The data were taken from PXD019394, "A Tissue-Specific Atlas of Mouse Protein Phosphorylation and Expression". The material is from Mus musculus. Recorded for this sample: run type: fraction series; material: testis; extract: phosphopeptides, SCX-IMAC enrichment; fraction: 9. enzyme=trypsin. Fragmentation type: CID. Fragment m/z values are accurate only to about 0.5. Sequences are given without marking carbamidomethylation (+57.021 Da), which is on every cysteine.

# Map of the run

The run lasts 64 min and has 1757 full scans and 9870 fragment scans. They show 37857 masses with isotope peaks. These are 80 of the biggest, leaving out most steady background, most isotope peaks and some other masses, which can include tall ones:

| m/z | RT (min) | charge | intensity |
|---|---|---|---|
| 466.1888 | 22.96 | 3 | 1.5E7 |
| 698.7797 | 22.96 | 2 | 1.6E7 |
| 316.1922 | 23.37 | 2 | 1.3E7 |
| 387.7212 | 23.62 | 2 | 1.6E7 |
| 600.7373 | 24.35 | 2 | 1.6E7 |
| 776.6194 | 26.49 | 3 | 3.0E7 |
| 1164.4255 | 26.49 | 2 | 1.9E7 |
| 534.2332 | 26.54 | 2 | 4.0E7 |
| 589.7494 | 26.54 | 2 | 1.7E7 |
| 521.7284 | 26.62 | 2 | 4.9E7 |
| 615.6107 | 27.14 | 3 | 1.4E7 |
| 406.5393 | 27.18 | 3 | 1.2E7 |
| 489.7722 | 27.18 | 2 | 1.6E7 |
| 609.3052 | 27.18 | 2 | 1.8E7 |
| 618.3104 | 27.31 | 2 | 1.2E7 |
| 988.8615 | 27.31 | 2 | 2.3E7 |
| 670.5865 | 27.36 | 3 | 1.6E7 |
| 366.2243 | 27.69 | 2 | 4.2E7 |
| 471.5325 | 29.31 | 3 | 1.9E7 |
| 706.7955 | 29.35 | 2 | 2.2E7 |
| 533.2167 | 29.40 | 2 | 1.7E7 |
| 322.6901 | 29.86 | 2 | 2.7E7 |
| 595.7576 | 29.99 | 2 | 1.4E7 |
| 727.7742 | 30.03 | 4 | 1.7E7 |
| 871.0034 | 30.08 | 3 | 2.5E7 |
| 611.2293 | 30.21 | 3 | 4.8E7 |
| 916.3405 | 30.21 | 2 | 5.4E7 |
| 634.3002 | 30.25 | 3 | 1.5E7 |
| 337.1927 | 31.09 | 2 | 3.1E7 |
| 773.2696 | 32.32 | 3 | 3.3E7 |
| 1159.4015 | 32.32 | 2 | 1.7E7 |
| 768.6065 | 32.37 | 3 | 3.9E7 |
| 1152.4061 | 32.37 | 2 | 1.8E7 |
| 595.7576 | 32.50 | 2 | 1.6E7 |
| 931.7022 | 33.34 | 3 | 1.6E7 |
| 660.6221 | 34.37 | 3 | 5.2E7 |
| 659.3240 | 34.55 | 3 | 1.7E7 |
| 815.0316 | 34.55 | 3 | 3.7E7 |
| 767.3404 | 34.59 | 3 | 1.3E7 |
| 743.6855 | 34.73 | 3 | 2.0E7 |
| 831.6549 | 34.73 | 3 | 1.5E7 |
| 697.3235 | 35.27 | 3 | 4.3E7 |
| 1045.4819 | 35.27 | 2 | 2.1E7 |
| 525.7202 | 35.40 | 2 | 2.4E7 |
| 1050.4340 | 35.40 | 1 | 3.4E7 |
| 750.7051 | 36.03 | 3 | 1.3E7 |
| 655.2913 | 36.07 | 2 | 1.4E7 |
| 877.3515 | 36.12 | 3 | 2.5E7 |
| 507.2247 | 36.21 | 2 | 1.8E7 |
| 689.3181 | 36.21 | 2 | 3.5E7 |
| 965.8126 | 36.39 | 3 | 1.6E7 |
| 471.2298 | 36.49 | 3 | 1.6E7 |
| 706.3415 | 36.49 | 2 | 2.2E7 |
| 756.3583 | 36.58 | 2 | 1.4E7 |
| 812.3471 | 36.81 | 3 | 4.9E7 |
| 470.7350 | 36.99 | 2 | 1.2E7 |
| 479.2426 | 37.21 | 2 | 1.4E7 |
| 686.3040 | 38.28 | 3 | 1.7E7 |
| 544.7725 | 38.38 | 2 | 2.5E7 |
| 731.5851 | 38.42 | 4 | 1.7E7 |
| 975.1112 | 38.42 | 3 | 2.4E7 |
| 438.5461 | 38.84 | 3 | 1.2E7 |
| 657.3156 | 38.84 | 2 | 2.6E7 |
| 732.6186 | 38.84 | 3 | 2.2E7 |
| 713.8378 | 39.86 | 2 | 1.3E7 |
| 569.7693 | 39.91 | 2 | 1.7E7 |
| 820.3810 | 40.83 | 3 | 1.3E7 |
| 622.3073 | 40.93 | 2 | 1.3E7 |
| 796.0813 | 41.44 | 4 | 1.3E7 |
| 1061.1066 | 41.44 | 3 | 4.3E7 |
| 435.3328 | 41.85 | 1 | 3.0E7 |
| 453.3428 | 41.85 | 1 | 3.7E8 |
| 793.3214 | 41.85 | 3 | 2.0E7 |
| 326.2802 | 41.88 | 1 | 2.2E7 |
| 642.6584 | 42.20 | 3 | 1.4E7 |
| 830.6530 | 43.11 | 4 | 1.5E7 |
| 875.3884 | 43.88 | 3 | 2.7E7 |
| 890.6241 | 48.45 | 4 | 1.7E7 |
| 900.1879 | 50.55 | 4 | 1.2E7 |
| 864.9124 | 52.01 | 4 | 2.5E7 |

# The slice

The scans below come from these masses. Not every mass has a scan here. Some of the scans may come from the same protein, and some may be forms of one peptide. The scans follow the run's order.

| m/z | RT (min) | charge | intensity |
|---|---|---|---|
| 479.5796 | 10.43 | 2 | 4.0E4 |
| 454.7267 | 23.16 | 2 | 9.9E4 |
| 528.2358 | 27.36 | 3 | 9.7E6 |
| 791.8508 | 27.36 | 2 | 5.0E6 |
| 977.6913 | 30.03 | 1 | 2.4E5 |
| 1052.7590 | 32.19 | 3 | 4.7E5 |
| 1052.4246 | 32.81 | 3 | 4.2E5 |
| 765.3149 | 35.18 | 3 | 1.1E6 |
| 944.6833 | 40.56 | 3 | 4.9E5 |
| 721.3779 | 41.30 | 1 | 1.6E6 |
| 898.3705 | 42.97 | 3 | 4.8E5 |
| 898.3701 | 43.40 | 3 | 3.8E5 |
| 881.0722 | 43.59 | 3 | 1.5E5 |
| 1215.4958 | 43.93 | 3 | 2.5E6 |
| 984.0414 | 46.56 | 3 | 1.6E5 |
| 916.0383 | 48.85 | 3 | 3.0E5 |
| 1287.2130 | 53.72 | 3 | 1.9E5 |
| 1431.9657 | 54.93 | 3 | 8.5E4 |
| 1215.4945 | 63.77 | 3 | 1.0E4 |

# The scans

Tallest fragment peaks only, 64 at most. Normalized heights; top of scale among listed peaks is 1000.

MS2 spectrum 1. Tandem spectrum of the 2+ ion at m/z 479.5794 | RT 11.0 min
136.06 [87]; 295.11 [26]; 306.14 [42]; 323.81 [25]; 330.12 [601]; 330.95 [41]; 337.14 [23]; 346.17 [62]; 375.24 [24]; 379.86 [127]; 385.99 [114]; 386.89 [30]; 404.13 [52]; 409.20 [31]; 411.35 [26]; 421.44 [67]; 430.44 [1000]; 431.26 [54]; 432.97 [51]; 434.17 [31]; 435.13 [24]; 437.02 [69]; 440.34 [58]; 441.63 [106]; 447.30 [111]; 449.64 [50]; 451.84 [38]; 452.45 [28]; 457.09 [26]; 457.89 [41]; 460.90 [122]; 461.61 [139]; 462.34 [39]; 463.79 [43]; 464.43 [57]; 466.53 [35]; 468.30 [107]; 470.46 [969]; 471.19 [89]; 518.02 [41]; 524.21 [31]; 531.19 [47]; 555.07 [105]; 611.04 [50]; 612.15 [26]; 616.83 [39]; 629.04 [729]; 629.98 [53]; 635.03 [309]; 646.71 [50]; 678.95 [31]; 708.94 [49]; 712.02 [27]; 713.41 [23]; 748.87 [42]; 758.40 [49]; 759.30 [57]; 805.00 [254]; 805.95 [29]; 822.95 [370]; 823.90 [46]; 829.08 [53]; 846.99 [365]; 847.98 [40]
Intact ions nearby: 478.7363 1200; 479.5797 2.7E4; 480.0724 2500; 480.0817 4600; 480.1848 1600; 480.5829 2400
Best candidate: unidentified

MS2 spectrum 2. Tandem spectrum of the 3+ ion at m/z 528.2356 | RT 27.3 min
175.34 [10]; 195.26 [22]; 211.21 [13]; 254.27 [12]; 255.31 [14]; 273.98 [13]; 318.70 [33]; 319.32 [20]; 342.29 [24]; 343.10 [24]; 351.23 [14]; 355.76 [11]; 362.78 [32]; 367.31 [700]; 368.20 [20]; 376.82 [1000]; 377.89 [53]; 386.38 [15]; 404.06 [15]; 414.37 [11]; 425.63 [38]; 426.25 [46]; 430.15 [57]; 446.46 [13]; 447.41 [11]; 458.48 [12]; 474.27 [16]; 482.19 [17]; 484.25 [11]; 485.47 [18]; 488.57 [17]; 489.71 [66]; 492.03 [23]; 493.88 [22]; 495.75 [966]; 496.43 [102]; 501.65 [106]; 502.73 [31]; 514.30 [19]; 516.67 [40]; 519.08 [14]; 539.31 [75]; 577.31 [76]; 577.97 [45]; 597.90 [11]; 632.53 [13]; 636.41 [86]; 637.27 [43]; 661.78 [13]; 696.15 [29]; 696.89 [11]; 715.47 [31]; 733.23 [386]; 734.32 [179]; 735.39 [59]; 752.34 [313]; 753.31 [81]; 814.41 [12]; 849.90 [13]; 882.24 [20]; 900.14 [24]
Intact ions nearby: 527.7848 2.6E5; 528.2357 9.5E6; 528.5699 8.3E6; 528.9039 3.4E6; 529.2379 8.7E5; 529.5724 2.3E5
Best candidate: [Acetyl]-ACRPRS[Phospho]PPGYGSR
ID confidence: 99%
Source protein: Histone RNA hairpin-binding protein (Slbp, P97440)
Annotated peaks: y6++ = 318.70 | b5++ = 342.29 | y7++ = 367.31 | b6-H3PO4++ = 376.82 | b3 = 430.15 | precursor-H3PO4+++ = 495.75 | y5 = 539.31 | y10++ = 577.31 | y6 = 636.41 | y6 isotope = 637.27 | y7 = 733.23 | y7 isotope = 734.32 | b6-H3PO4 = 752.34 | b6-H3PO4 isotope = 753.31 | y8 = 900.14

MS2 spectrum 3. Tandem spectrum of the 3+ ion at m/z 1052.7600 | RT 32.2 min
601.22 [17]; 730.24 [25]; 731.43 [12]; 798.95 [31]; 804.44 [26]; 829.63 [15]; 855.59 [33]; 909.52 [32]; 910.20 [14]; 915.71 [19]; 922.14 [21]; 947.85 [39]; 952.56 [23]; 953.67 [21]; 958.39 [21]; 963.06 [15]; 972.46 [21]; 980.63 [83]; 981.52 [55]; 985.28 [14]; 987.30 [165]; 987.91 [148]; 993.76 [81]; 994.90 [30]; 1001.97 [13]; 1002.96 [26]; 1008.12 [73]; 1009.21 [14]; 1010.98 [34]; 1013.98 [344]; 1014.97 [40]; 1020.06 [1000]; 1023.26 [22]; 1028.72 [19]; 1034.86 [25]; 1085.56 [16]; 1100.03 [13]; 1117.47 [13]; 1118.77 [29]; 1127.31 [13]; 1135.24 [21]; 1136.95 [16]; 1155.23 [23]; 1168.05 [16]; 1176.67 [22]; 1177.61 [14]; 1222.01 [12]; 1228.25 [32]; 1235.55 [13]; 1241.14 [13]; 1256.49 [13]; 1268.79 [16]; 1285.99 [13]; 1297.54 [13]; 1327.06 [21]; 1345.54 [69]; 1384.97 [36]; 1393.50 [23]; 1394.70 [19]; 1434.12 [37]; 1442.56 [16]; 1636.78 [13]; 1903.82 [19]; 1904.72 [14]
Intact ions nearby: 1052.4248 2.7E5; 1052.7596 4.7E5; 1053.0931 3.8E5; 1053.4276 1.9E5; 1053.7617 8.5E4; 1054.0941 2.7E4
Best candidate: TDDSQEKTDDS[Phospho]QETQDS[Phospho]QKVELSEPR at M+1
ID confidence: 40%
Alternatives: TDDSQEKT[Phospho]DDSQETQDS[Phospho]QKVELSEPR at M+1 - 20%; TDDSQEKTDDS[Phospho]QET[Phospho]QDSQKVELSEPR at M+1 - 10%; TDDS[Phospho]QEKTDDSQETQDS[Phospho]QKVELSEPR at M+1 - 5%
Localization is not certain.
Source protein: DNA replication licensing factor MCM3 (Mcm3, P25206), if the peptide is right
Annotated peaks, assuming the first: y6 = 730.24 | y13++ = 798.95 | b7 = 804.44 | y23-H3PO4+++ = 909.52 | y24-H3PO4+++ = 947.85 | b16++ = 952.56 | y24+++ = 980.63 | b17-H3PO4++ = 987.30 | y16++ = 1010.98 | precursor-H3PO4+++ = 1020.06 | b10 = 1135.24 | y19++ = 1176.67 | b24-H3PO4++ = 1393.50

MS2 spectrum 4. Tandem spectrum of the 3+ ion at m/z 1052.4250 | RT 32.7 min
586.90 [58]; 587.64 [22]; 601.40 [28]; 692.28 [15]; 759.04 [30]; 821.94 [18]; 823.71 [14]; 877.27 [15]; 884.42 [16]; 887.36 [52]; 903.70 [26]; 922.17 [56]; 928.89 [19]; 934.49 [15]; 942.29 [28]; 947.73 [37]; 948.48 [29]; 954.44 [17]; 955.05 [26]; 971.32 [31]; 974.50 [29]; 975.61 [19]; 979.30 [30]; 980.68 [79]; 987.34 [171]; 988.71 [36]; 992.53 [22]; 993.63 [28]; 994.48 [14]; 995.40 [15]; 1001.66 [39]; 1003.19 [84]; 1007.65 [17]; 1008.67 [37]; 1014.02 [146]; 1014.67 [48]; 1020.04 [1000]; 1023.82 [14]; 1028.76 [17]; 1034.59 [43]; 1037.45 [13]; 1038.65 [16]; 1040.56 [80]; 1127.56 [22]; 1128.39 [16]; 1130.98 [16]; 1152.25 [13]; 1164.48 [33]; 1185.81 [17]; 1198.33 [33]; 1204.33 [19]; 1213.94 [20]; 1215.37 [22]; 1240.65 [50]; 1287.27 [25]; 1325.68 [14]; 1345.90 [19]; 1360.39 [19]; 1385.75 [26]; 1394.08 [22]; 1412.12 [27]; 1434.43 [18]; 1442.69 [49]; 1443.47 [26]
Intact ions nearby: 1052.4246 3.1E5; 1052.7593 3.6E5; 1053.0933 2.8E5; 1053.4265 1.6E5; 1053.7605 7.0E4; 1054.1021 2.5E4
Best candidate: TDDSQEKT[Phospho]DDS[Phospho]QETQDSQKVELSEPR
ID confidence: 30%
Alternatives: TDDS[Phospho]QEKTDDS[Phospho]QETQDSQKVELSEPR - 30%; T[Phospho]DDSQEKTDDS[Phospho]QETQDSQKVELSEPR - 25%
Localization is not certain.
Source protein: DNA replication licensing factor MCM3 (Mcm3, P25206)
Annotated peaks, assuming the first: y10++ = 586.90 | y5 = 601.40 | y13++ = 759.04 | y16-H3PO4++ = 922.17 | b17-H3PO4++ = 987.34 | b16++ = 992.53 | precursor-H3PO4+++ = 1020.04 | y19-H3PO4++ = 1127.56 | b20-H3PO4++ = 1164.48 | b10-NH3 = 1198.33 | b10 = 1215.37 | y20++ = 1240.65

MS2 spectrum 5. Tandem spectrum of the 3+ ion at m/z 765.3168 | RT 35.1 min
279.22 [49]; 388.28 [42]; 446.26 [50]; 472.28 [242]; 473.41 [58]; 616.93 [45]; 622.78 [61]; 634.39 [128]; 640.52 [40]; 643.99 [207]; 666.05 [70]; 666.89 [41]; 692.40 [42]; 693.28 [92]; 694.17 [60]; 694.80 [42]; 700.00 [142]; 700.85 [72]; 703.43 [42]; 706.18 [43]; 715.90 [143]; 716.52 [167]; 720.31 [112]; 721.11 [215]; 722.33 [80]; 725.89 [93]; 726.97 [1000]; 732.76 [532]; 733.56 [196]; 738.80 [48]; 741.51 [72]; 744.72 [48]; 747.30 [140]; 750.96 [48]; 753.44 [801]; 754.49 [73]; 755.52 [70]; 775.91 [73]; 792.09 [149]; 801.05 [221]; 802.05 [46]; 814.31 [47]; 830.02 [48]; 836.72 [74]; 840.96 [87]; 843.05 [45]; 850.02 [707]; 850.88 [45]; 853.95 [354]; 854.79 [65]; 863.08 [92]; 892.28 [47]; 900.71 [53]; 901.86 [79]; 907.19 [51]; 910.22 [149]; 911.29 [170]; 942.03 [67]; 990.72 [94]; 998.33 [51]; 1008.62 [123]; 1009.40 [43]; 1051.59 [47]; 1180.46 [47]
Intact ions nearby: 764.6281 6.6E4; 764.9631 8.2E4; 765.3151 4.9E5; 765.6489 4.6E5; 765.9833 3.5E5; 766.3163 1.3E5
Best candidate: MFDTTPHSGRSS[Phospho]PSSS[Phospho]PSLR
ID confidence: 45%
Alternatives: MFDTTPHSGRS[Phospho]SPSSS[Phospho]PSLR - 10%; MFDTTPHSGRSS[Phospho]PS[Phospho]SSPSLR - 10%; MFDTTPHSGRSS[Phospho]PSS[Phospho]SPSLR - 10%
Localization is not certain.
Source protein: Protein Aster-A (Gramd1a, Q8VEF1), if the peptide is right
Annotated peaks, assuming the first: b2 = 279.22 | y4 = 472.28 | y4 isotope = 473.41 | y17+++ = 634.39 | b12-H3PO4++ = 643.99 | b13-H3PO4++ = 692.40 | b6 = 693.28 | b13++ = 741.51 | y15-H3PO4++ or y14++ = 801.05 | y15-H2O++ = 840.96 | y15++ = 850.02 | b16-H3PO4++ = 863.08 | y8-H2O = 892.28 | y17-H3PO4++ = 901.86 | y8 = 910.22 | b17-H3PO4++ = 911.29 | y18++ = 1008.62

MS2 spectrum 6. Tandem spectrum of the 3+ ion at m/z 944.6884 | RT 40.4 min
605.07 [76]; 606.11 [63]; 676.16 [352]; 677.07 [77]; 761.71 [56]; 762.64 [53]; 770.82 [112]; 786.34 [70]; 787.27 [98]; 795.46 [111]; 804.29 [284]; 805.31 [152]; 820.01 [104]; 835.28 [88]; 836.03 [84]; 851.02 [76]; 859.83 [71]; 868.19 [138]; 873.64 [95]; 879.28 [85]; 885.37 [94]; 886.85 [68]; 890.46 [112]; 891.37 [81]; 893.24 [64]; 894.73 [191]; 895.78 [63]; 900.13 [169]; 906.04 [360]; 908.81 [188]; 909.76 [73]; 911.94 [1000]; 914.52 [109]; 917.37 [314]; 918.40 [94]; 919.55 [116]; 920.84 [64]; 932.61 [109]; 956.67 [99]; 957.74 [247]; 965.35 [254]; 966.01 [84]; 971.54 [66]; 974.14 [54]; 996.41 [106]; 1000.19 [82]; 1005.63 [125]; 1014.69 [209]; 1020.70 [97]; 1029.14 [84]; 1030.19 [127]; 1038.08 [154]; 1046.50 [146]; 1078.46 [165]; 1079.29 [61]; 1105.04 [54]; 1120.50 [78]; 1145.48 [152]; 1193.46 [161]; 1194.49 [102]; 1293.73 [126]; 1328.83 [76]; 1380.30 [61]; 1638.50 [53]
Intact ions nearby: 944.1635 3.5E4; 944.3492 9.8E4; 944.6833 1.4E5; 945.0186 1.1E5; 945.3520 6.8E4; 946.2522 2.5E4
Best candidate: TGAS[Phospho]QGRDS[Phospho]DSDDGEFEIQAEDDAR at M+1
ID confidence: 30%
Alternatives: TGAS[Phospho]QGRDSDS[Phospho]DDGEFEIQAEDDAR at M+1 - 25%; T[Phospho]GASQGRDS[Phospho]DSDDGEFEIQAEDDAR at M+1 - 10%; T[Phospho]GAS[Phospho]QGRDSDSDDGEFEIQAEDDAR at M+1 - 10%
Localization is not certain.
Source protein: ATP-dependent RNA helicase DDX54 (Ddx54, Q8K4L0), if the peptide is right
Annotated peaks, assuming the first: y5 = 605.07 | y6 = 676.16 | y6 isotope = 677.07 | b15-H3PO4++ = 770.82 | y7-H2O = 786.34 | y7-NH3 = 787.27 | y7 = 804.29 | b15++ = 820.01 | b8-H2O = 835.28 | y22+++ = 868.19 | b16++ = 893.24 | y16++ = 906.04 | b17-H3PO4++ = 908.81 | precursor-H3PO4+++ = 911.94 | y8 = 917.37 | y8 isotope = 918.40 | b17++ = 957.74 | b18-H3PO4++ = 965.35 | b18++ = 1014.69 | y9 = 1046.50 | b19++ = 1078.46 | y10 = 1193.46 | y10 isotope = 1194.49 | b23++ = 1293.73 | b24++ = 1328.83 | b15 = 1638.50

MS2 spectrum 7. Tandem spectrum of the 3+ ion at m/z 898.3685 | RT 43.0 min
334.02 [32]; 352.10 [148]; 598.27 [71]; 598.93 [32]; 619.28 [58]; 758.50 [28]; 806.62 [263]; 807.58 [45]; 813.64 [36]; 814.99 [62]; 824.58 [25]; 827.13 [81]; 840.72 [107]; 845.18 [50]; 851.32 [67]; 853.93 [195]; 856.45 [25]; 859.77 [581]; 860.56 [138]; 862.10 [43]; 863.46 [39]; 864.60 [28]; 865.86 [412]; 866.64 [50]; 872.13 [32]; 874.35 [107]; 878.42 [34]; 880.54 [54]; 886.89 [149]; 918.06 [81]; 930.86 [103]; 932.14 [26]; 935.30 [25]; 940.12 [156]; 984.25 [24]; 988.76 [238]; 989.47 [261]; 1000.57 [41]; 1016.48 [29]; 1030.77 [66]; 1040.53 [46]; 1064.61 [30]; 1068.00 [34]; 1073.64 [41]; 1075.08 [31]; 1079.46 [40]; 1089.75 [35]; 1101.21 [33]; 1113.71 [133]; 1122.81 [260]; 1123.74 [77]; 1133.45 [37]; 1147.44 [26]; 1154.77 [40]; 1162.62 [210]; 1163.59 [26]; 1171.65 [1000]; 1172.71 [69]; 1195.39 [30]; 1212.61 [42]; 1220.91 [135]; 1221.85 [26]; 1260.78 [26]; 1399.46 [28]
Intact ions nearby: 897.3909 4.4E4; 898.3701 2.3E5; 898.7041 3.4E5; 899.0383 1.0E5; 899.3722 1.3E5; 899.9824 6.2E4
Best candidate: DHVPST[Phospho]PTS[Phospho]PFGDSMESSTELRR
ID confidence: 90%
Source protein: Microtubule cross-linking factor 1 (Mtcl1, Q3UHU5)
Annotated peaks: b3 = 352.10 | b6-H3PO4 = 619.28 | y14++ = 806.62 | b22+++ or y15-H3PO4++ = 840.72 | precursor-H3PO4+++ = 865.86 | b16-H3PO4++ = 874.35 | b17-H3PO4++ = 918.06 | y17-H3PO4++ or y16++ = 940.12 | b9-H3PO4 = 984.25 | y17++ = 988.76 | y18++ = 1079.46 | y19++ or y20-H3PO4++ = 1122.81 | y20-H2O++ = 1162.62 | y20++ = 1171.65 | y21++ = 1220.91

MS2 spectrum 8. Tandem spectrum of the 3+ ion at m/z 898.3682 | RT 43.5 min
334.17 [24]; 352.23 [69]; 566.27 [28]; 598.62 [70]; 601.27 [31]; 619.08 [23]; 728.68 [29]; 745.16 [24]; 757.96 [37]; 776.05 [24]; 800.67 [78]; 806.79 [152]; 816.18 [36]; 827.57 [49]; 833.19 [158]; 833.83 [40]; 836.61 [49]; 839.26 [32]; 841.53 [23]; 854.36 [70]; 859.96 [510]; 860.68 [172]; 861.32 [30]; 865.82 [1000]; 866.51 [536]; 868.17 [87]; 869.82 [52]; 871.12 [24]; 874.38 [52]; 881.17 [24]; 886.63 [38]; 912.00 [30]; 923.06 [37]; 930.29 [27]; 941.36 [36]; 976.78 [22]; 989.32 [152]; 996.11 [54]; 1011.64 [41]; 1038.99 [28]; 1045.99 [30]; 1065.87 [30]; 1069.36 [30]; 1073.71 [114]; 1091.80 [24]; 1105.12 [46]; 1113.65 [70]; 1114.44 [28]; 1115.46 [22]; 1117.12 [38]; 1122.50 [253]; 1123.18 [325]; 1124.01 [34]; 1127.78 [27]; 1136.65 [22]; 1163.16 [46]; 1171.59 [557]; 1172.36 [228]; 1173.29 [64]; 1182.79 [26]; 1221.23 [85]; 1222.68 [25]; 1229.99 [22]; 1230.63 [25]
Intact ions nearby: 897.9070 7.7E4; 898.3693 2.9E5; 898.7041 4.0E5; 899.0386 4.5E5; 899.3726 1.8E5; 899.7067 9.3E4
Same precursor as scan 7. Shared peaks include that scan's b3, y14++, y20++ and y21++.
Best candidate: DHVPST[Phospho]PTS[Phospho]PFGDSMESSTELRR
ID confidence: 50%
Alternatives: DHVPS[Phospho]TPTS[Phospho]PFGDSMESSTELRR - 25%; DHVPST[Phospho]PT[Phospho]SPFGDSMESSTELRR - 5%
Localization is not certain.
Source protein: Microtubule cross-linking factor 1 (Mtcl1, Q3UHU5), if the peptide is right
Annotated peaks, assuming the first: b3-H2O = 334.17 | b3 = 352.23 | y13++ = 757.96 | y14++ = 806.79 | y22+++ = 859.96 | precursor-H3PO4+++ = 865.82 | b16-H3PO4++ = 874.38 | y17++ = 989.32 | y20-H3PO4++ = 1122.50 | y19++ = 1123.18 | y20++ = 1171.59 | y21++ = 1221.23

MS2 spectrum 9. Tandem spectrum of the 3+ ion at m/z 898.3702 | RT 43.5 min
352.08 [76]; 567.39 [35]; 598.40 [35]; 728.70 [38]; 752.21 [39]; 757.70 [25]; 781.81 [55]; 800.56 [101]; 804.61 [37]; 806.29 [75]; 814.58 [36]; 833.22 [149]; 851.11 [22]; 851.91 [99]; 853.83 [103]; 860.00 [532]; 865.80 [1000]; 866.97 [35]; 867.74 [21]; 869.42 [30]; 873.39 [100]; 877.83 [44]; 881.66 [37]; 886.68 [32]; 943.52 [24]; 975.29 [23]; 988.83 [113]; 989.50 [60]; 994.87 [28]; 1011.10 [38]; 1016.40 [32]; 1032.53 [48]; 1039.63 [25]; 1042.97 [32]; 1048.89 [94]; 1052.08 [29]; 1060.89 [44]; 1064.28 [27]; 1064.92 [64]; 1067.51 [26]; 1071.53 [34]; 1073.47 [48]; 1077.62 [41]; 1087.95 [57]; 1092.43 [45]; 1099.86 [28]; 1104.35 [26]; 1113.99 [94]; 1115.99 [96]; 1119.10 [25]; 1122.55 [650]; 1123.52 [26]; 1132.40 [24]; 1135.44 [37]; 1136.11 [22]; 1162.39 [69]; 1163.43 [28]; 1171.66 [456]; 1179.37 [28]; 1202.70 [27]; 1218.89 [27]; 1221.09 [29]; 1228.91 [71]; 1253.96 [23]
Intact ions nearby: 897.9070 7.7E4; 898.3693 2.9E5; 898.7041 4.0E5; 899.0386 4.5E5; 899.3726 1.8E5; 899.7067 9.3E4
Best candidate: DHVPST[Phospho]PTS[Phospho]PFGDSMESSTELRR
ID confidence: 35%
Alternatives: DHVPS[Phospho]TPTS[Phospho]PFGDSMESSTELRR - 35%; DHVPST[Phospho]PT[Phospho]SPFGDSMESSTELRR - 5%; DHVPS[Phospho]TPT[Phospho]SPFGDSMESSTELRR - 5%
Localization is not certain.
Source protein: Microtubule cross-linking factor 1 (Mtcl1, Q3UHU5)
Annotated peaks, assuming the first: b3 = 352.08 | y22+++ = 860.00 | precursor-H3PO4+++ = 865.80 | y17++ = 988.83 | b19++ = 1060.89 | y19-H2O++ = 1113.99 | y20-H3PO4++ or y19++ = 1122.55 | y20++ = 1171.66 | b10 = 1179.37 | y21++ = 1221.09

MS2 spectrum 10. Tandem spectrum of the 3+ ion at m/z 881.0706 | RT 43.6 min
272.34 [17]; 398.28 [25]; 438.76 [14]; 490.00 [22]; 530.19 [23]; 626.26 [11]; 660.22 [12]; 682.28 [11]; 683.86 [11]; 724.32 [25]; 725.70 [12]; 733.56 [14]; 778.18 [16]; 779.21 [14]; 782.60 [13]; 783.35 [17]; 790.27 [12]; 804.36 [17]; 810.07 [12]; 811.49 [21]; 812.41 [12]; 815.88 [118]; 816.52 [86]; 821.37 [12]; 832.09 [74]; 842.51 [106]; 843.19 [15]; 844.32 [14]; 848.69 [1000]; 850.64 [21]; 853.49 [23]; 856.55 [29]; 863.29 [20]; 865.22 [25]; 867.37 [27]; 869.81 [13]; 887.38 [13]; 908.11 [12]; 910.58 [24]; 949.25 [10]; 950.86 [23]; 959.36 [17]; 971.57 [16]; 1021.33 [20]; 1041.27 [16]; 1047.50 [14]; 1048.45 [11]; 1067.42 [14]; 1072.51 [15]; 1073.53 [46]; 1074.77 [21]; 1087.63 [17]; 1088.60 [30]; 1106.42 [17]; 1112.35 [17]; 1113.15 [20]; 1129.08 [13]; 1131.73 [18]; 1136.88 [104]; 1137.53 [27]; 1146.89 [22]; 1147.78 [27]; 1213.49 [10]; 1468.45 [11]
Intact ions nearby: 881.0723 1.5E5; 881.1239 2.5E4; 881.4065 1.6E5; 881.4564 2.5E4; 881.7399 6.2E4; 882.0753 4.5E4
Best candidate: RGS[Phospho]DIDNPTLTVTDISPPSRS[Phospho]PR
ID confidence: 55%
Alternatives: RGS[Phospho]DIDNPTLTVTDISPPS[Phospho]RSPR - 30%; RGS[Phospho]DIDNPTLTVTDIS[Phospho]PPSRSPR - 10%
Localization is not certain.
Source protein: Mitogen-activated protein kinase kinase kinase 2 (Map3k2, Q61083)
Annotated peaks, assuming the first: b4-H3PO4 = 398.28 | y9-H3PO4++ = 490.00 | b6 = 724.32 | precursor-H3PO4+++ = 848.69 | y16-H3PO4++ = 853.49 | y17-H3PO4++ = 910.58 | y19++ = 1073.53 | b21-H3PO4++ = 1136.88

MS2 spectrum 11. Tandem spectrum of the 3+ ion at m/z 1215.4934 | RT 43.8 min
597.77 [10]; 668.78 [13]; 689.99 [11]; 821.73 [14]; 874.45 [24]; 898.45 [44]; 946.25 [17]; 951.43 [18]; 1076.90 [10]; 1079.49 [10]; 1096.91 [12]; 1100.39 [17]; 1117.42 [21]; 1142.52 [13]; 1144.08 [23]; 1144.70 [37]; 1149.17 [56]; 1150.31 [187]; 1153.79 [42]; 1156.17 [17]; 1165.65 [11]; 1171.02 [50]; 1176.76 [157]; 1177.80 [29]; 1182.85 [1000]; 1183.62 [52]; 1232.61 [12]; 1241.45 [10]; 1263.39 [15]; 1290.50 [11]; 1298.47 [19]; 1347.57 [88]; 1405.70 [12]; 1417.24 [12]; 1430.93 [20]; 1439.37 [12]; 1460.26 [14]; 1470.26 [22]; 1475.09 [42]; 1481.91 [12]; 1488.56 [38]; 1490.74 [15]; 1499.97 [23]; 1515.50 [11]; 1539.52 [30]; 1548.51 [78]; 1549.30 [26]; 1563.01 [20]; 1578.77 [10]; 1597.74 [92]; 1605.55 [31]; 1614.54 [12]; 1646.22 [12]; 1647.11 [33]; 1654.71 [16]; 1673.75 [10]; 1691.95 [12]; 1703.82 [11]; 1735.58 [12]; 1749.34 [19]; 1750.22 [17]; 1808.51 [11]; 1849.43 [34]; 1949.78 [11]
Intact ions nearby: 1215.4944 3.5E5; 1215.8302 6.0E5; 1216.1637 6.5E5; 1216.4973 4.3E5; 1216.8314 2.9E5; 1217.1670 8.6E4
Best candidate: THIVFAS[Phospho]DNES[Phospho]ETEETSTQEQSCPEKELMK
ID confidence: 80%
Alternatives: THIVFAS[Phospho]DNESET[Phospho]EETSTQEQSCPEKELMK - 10%
Localization is not certain.
Source protein: Nucleolar protein 8 (Nol8, Q3UHX0)
Annotated peaks, assuming the first: y7 = 874.45 | y15++ = 898.45 | y20-H3PO4++ or b10-H2O = 1176.76 | precursor-H3PO4+++ = 1182.85 | y22++ = 1347.57 | y25-H3PO4++ = 1475.09 | y26-H3PO4++ = 1548.51 | b26++ = 1563.01 | y26++ = 1597.74 | y27++ = 1647.11 | b15 = 1849.43

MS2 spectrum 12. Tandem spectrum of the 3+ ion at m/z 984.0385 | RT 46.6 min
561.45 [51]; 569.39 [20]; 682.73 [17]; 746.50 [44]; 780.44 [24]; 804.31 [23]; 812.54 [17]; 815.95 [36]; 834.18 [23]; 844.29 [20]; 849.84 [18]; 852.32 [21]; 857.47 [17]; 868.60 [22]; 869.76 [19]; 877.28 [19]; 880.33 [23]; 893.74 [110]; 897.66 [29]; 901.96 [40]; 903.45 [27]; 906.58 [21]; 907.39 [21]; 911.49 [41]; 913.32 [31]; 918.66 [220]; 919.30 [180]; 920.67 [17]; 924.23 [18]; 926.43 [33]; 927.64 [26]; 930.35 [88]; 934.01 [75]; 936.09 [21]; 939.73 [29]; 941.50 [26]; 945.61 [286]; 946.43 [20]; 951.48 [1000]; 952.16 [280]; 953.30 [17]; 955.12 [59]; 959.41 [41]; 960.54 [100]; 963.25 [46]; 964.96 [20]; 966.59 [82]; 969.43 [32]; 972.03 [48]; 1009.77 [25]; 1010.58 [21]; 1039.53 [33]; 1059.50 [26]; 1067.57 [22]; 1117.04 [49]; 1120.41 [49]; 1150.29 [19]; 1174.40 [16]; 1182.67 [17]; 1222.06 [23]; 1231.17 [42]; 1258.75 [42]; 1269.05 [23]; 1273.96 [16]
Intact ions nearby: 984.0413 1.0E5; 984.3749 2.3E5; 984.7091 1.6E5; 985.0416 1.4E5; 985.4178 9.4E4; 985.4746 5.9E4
Best candidate: S[Phospho]SM[Oxidation]SDDDVDS[Phospho]EDELKMMIAKEENR
ID confidence: 35%
Alternatives: SS[Phospho]M[Oxidation]SDDDVDS[Phospho]EDELKMMIAKEENR - 25%; SSM[Oxidation]S[Phospho]DDDVDS[Phospho]EDELKMMIAKEENR - 25%
Localization is not certain.
Source protein: Nucleolar protein 8 (Nol8, Q3UHX0)
Annotated peaks, assuming the first: b7 = 834.18 | y14++ = 868.60 | precursor-H3PO4+++ = 951.48 | y15++ = 952.16 | y16-H3PO4++ = 960.54 | y18-H3PO4++ = 1067.57

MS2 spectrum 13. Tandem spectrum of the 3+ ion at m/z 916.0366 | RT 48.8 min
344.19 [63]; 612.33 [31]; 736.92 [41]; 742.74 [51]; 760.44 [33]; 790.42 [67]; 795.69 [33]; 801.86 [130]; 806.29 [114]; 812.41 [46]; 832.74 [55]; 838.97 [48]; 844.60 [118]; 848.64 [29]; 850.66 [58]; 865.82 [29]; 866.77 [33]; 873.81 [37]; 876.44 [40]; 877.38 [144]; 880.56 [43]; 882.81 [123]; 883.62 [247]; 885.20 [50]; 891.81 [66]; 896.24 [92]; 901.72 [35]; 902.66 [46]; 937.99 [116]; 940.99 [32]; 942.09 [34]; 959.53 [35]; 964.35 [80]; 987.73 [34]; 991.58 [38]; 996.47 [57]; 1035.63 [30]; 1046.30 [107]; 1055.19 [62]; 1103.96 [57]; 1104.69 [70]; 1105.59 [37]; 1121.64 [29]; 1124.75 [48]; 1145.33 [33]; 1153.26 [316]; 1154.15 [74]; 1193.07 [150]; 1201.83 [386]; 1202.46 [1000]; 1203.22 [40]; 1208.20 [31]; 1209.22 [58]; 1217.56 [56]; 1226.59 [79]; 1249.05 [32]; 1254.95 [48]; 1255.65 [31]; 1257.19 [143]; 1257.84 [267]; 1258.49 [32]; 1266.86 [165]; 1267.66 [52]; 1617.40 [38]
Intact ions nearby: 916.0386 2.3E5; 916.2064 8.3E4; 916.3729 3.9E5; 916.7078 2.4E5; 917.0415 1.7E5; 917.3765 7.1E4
Best candidate: TLEPVDTEEDS[Phospho]DASDEDS[Phospho]LHLLR
ID confidence: 30%
Alternatives: TLEPVDTEEDSDAS[Phospho]DEDS[Phospho]LHLLR - 25%; TLEPVDTEEDS[Phospho]DAS[Phospho]DEDSLHLLR - 25%
Localization is not certain.
Source protein: Periodic tryptophan protein 2 homolog (Pwp2, Q8BU03)
Annotated peaks, assuming the first: b3 = 344.19 | y13-H3PO4++ = 760.44 | y20+++ = 801.86 | y21+++ = 844.60 | y14++ = 866.77 | y15-H3PO4++ or y22+++ = 882.81 | precursor-H3PO4+++ = 883.62 | y17++ = 1046.30 | y18-H3PO4++ = 1055.19 | y18++ = 1103.96 | b20-H3PO4++ = 1124.75 | y19++ or y20-H3PO4++ = 1153.26 | y20-H2O++ = 1193.07 | y20++ = 1202.46 | y21-H3PO4++ = 1217.56 | y21-H2O++ or y21-NH3++ = 1257.84 | y21++ = 1266.86

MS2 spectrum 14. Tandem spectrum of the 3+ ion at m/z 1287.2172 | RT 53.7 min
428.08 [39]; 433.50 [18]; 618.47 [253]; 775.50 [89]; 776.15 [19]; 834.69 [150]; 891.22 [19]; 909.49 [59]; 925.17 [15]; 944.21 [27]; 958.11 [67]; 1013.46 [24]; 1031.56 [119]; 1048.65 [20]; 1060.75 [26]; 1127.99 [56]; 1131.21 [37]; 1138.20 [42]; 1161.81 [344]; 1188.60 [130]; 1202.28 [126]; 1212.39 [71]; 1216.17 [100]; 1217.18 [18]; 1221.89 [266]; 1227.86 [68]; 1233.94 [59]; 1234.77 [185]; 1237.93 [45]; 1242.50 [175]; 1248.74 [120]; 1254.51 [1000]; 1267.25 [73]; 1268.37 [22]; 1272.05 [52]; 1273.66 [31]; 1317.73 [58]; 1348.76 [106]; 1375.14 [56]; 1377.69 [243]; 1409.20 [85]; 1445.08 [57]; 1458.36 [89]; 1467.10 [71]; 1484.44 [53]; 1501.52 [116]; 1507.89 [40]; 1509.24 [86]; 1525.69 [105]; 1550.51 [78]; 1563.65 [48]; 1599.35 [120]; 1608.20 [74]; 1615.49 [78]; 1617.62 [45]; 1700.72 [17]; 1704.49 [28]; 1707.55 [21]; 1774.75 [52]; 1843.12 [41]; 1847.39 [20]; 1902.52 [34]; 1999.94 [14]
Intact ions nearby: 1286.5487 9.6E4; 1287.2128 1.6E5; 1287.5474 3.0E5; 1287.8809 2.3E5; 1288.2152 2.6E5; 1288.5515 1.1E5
Best candidate: S[Phospho]AFKLDSDS[Phospho]DEEDAQFFSMASGVPQTPAPEPSRR
ID confidence: 45%
Alternatives: SAFKLDS[Phospho]DS[Phospho]DEEDAQFFSMASGVPQTPAPEPSRR - 40%
Localization is not certain.
Source protein: Autophagy-related protein 2 homolog A (Atg2a, Q6P4T0)
Annotated peaks, assuming the first: y11++ = 618.47 | y15++ = 775.50 | y8 = 909.49 | b8 = 944.21 | y18++ = 958.11 | b9-H3PO4 = 1013.46 | y19++ = 1031.56 | y21++ = 1131.21 | y22++ = 1188.60 | y32-H2O+++ or y32-NH3+++ = 1202.28 | b21++ = 1234.77 | precursor-H3PO4+++ = 1254.51 | y25++ = 1375.14 | y26++ = 1458.36 | b12 = 1484.44 | b13-H3PO4 = 1501.52 | b13 = 1599.35 | y29-H2O++ = 1608.20 | b15-H3PO4 = 1700.72 | b33++ = 1843.12

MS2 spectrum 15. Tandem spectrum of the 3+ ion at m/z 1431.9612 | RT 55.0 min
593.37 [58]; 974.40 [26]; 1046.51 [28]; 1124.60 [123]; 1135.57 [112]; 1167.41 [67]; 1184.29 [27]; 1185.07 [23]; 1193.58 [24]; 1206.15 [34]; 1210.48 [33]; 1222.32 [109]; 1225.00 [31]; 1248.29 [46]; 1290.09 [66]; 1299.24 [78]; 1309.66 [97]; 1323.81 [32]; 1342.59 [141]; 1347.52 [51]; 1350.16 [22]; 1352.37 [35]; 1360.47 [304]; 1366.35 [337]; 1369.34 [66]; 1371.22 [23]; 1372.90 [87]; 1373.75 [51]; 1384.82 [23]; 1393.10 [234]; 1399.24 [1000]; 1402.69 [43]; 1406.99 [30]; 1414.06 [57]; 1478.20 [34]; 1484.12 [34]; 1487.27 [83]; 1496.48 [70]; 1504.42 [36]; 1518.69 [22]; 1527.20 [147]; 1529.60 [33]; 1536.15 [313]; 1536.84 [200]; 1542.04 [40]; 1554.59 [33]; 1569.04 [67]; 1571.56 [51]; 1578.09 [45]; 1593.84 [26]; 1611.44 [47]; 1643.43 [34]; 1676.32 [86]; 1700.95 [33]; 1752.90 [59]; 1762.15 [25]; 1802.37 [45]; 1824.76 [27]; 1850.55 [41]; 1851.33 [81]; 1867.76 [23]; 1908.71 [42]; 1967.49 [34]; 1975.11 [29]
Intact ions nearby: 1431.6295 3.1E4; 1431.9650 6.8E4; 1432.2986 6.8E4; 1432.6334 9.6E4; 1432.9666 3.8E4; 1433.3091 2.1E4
Best candidate: GLPSAGSKEDVT[Phospho]PPLS[Phospho]PDDLKYIEEFHSNDWDYASPR at M+1
ID confidence: 40%
Alternatives: GLPS[Phospho]AGSKEDVTPPLS[Phospho]PDDLKYIEEFHSNDWDYASPR at M+1 - 25%; GLPSAGS[Phospho]KEDVTPPLS[Phospho]PDDLKYIEEFHSNDWDYASPR at M+1 - 15%
Localization is not certain.
Source protein: Microtubule cross-linking factor 1 (Mtcl1, Q3UHU5)
Annotated peaks, assuming the first: y5 = 593.37 | y18++ = 1135.57 | y10 = 1210.48 | b23-H3PO4++ = 1222.32 | y21++ = 1299.24 | y35-H3PO4+++ or y34+++ = 1342.59 | y11 = 1347.52 | precursor-H3PO4+++ = 1399.24 | y25-H3PO4++ = 1487.27 | y25-H2O++ = 1527.20 | b15 = 1529.60 | y25++ = 1536.15 | b29-H3PO4++ = 1593.84 | y27++ = 1676.32 | y14 = 1752.90 | b18 = 1908.71

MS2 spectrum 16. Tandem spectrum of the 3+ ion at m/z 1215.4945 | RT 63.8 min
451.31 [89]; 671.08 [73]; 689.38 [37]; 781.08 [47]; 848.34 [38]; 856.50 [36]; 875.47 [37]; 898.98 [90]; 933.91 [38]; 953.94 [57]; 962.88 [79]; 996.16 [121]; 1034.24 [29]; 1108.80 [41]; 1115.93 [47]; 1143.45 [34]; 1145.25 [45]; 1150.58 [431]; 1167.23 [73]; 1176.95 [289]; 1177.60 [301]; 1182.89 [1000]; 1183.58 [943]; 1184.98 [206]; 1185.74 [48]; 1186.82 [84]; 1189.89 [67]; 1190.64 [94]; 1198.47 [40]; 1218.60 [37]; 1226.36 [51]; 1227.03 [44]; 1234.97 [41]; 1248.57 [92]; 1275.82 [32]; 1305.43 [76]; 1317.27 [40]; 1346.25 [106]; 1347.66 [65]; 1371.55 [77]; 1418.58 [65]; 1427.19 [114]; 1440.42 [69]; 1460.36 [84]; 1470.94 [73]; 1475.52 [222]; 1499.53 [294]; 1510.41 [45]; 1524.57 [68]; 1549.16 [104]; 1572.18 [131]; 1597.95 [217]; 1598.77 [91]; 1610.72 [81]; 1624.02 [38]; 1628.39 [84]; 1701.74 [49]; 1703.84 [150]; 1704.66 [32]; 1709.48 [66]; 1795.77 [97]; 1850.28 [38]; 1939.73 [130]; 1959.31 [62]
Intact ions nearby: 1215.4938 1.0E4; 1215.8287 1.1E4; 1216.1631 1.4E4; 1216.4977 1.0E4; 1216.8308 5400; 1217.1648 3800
Best candidate: THIVFAS[Phospho]DNES[Phospho]ETEETSTQEQSCPEKELMK
ID confidence: 40%
Alternatives: THIVFAS[Phospho]DNESET[Phospho]EETSTQEQSCPEKELMK - 15%; THIVFAS[Phospho]DNESETEETS[Phospho]TQEQSCPEKELMK - 10%; THIVFAS[Phospho]DNESETEETSTQEQS[Phospho]CPEKELMK - 5%
Localization is not certain.
Source protein: Nucleolar protein 8 (Nol8, Q3UHX0), if the peptide is right
Annotated peaks, assuming the first: b4 = 451.31 | y7-H2O = 856.50 | y16-H2O++ = 953.94 | y16++ = 962.88 | y20-H3PO4++ = 1176.95 | precursor-H3PO4+++ = 1182.89 | b20++ = 1198.47 | y20++ = 1226.36 | y22++ = 1347.66 | y25-H3PO4++ = 1475.52 | b25++ = 1499.53 | y26++ = 1597.95 | y28++ = 1703.84 | y15 = 1795.77 | b17-H3PO4 = 1939.73

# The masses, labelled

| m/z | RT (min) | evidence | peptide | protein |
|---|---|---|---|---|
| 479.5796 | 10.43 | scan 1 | no label | - |
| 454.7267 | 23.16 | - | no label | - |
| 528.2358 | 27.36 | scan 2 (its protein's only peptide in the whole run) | [Acetyl]-ACRPRS[Phospho]PPGYGSR | Slbp (rests on one peptide) |
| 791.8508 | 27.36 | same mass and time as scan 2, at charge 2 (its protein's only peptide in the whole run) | [Acetyl]-ACRPRS[Phospho]PPGYGSR | Slbp (rests on one peptide) |
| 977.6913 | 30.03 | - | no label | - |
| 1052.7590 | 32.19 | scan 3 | TDDSQEKTDDS[Phospho]QETQDS[Phospho]QKVELSEPR at M+1 (only a guess) | Mcm3, if the peptide is right |
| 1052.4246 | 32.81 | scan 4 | TDDSQEKT[Phospho]DDS[Phospho]QETQDSQKVELSEPR (site uncertain) | Mcm3 |
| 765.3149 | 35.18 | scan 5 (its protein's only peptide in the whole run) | MFDTTPHSGRSS[Phospho]PSSS[Phospho]PSLR (only a guess) | Gramd1a, if the peptide is right (rests on one peptide) |
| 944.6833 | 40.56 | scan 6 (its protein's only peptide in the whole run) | TGAS[Phospho]QGRDS[Phospho]DSDDGEFEIQAEDDAR at M+1 (only a guess) | Ddx54, if the peptide is right (rests on one peptide) |
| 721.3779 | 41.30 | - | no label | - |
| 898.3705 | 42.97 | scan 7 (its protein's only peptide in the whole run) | DHVPST[Phospho]PTS[Phospho]PFGDSMESSTELRR | Mtcl1 (rests on one peptide) |
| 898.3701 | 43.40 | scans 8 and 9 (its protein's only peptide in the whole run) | DHVPST[Phospho]PTS[Phospho]PFGDSMESSTELRR (uncertain) | Mtcl1, if the peptide is right (rests on one peptide) |
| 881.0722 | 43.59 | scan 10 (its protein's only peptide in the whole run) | RGS[Phospho]DIDNPTLTVTDISPPSRS[Phospho]PR (site uncertain) | Map3k2 (rests on one peptide) |
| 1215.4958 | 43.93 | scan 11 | THIVFAS[Phospho]DNES[Phospho]ETEETSTQEQSCPEKELMK (site uncertain) | Nol8 |
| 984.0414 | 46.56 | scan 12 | S[Phospho]SM[Oxidation]SDDDVDS[Phospho]EDELKMMIAKEENR (site uncertain) | Nol8 |
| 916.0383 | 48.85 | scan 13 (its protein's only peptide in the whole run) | TLEPVDTEEDS[Phospho]DASDEDS[Phospho]LHLLR (site uncertain) | Pwp2 (rests on one peptide) |
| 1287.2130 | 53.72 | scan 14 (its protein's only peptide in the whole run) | S[Phospho]AFKLDSDS[Phospho]DEEDAQFFSMASGVPQTPAPEPSRR (site uncertain) | Atg2a (rests on one peptide) |
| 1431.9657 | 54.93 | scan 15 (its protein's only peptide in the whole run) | GLPSAGSKEDVT[Phospho]PPLS[Phospho]PDDLKYIEEFHSNDWDYASPR at M+1 (site uncertain) | Mtcl1 (rests on one peptide) |
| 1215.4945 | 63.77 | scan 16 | THIVFAS[Phospho]DNES[Phospho]ETEETSTQEQSCPEKELMK (only a guess) | Nol8, if the peptide is right |

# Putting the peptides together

- Scans 7, 9 and 15: 2 peptides of Microtubule cross-linking factor 1 (Mtcl1, Q3UHU5). These scans cover residues 606-628 and 1392-1428 of its 1945 residues. Scan 8 may belong here too.
- Scans 11 and 12: 2 peptides of Nucleolar protein 8 (Nol8, Q3UHX0). These scans cover residues 297-320 and 777-806 of its 1147 residues. Scan 16 may belong here too.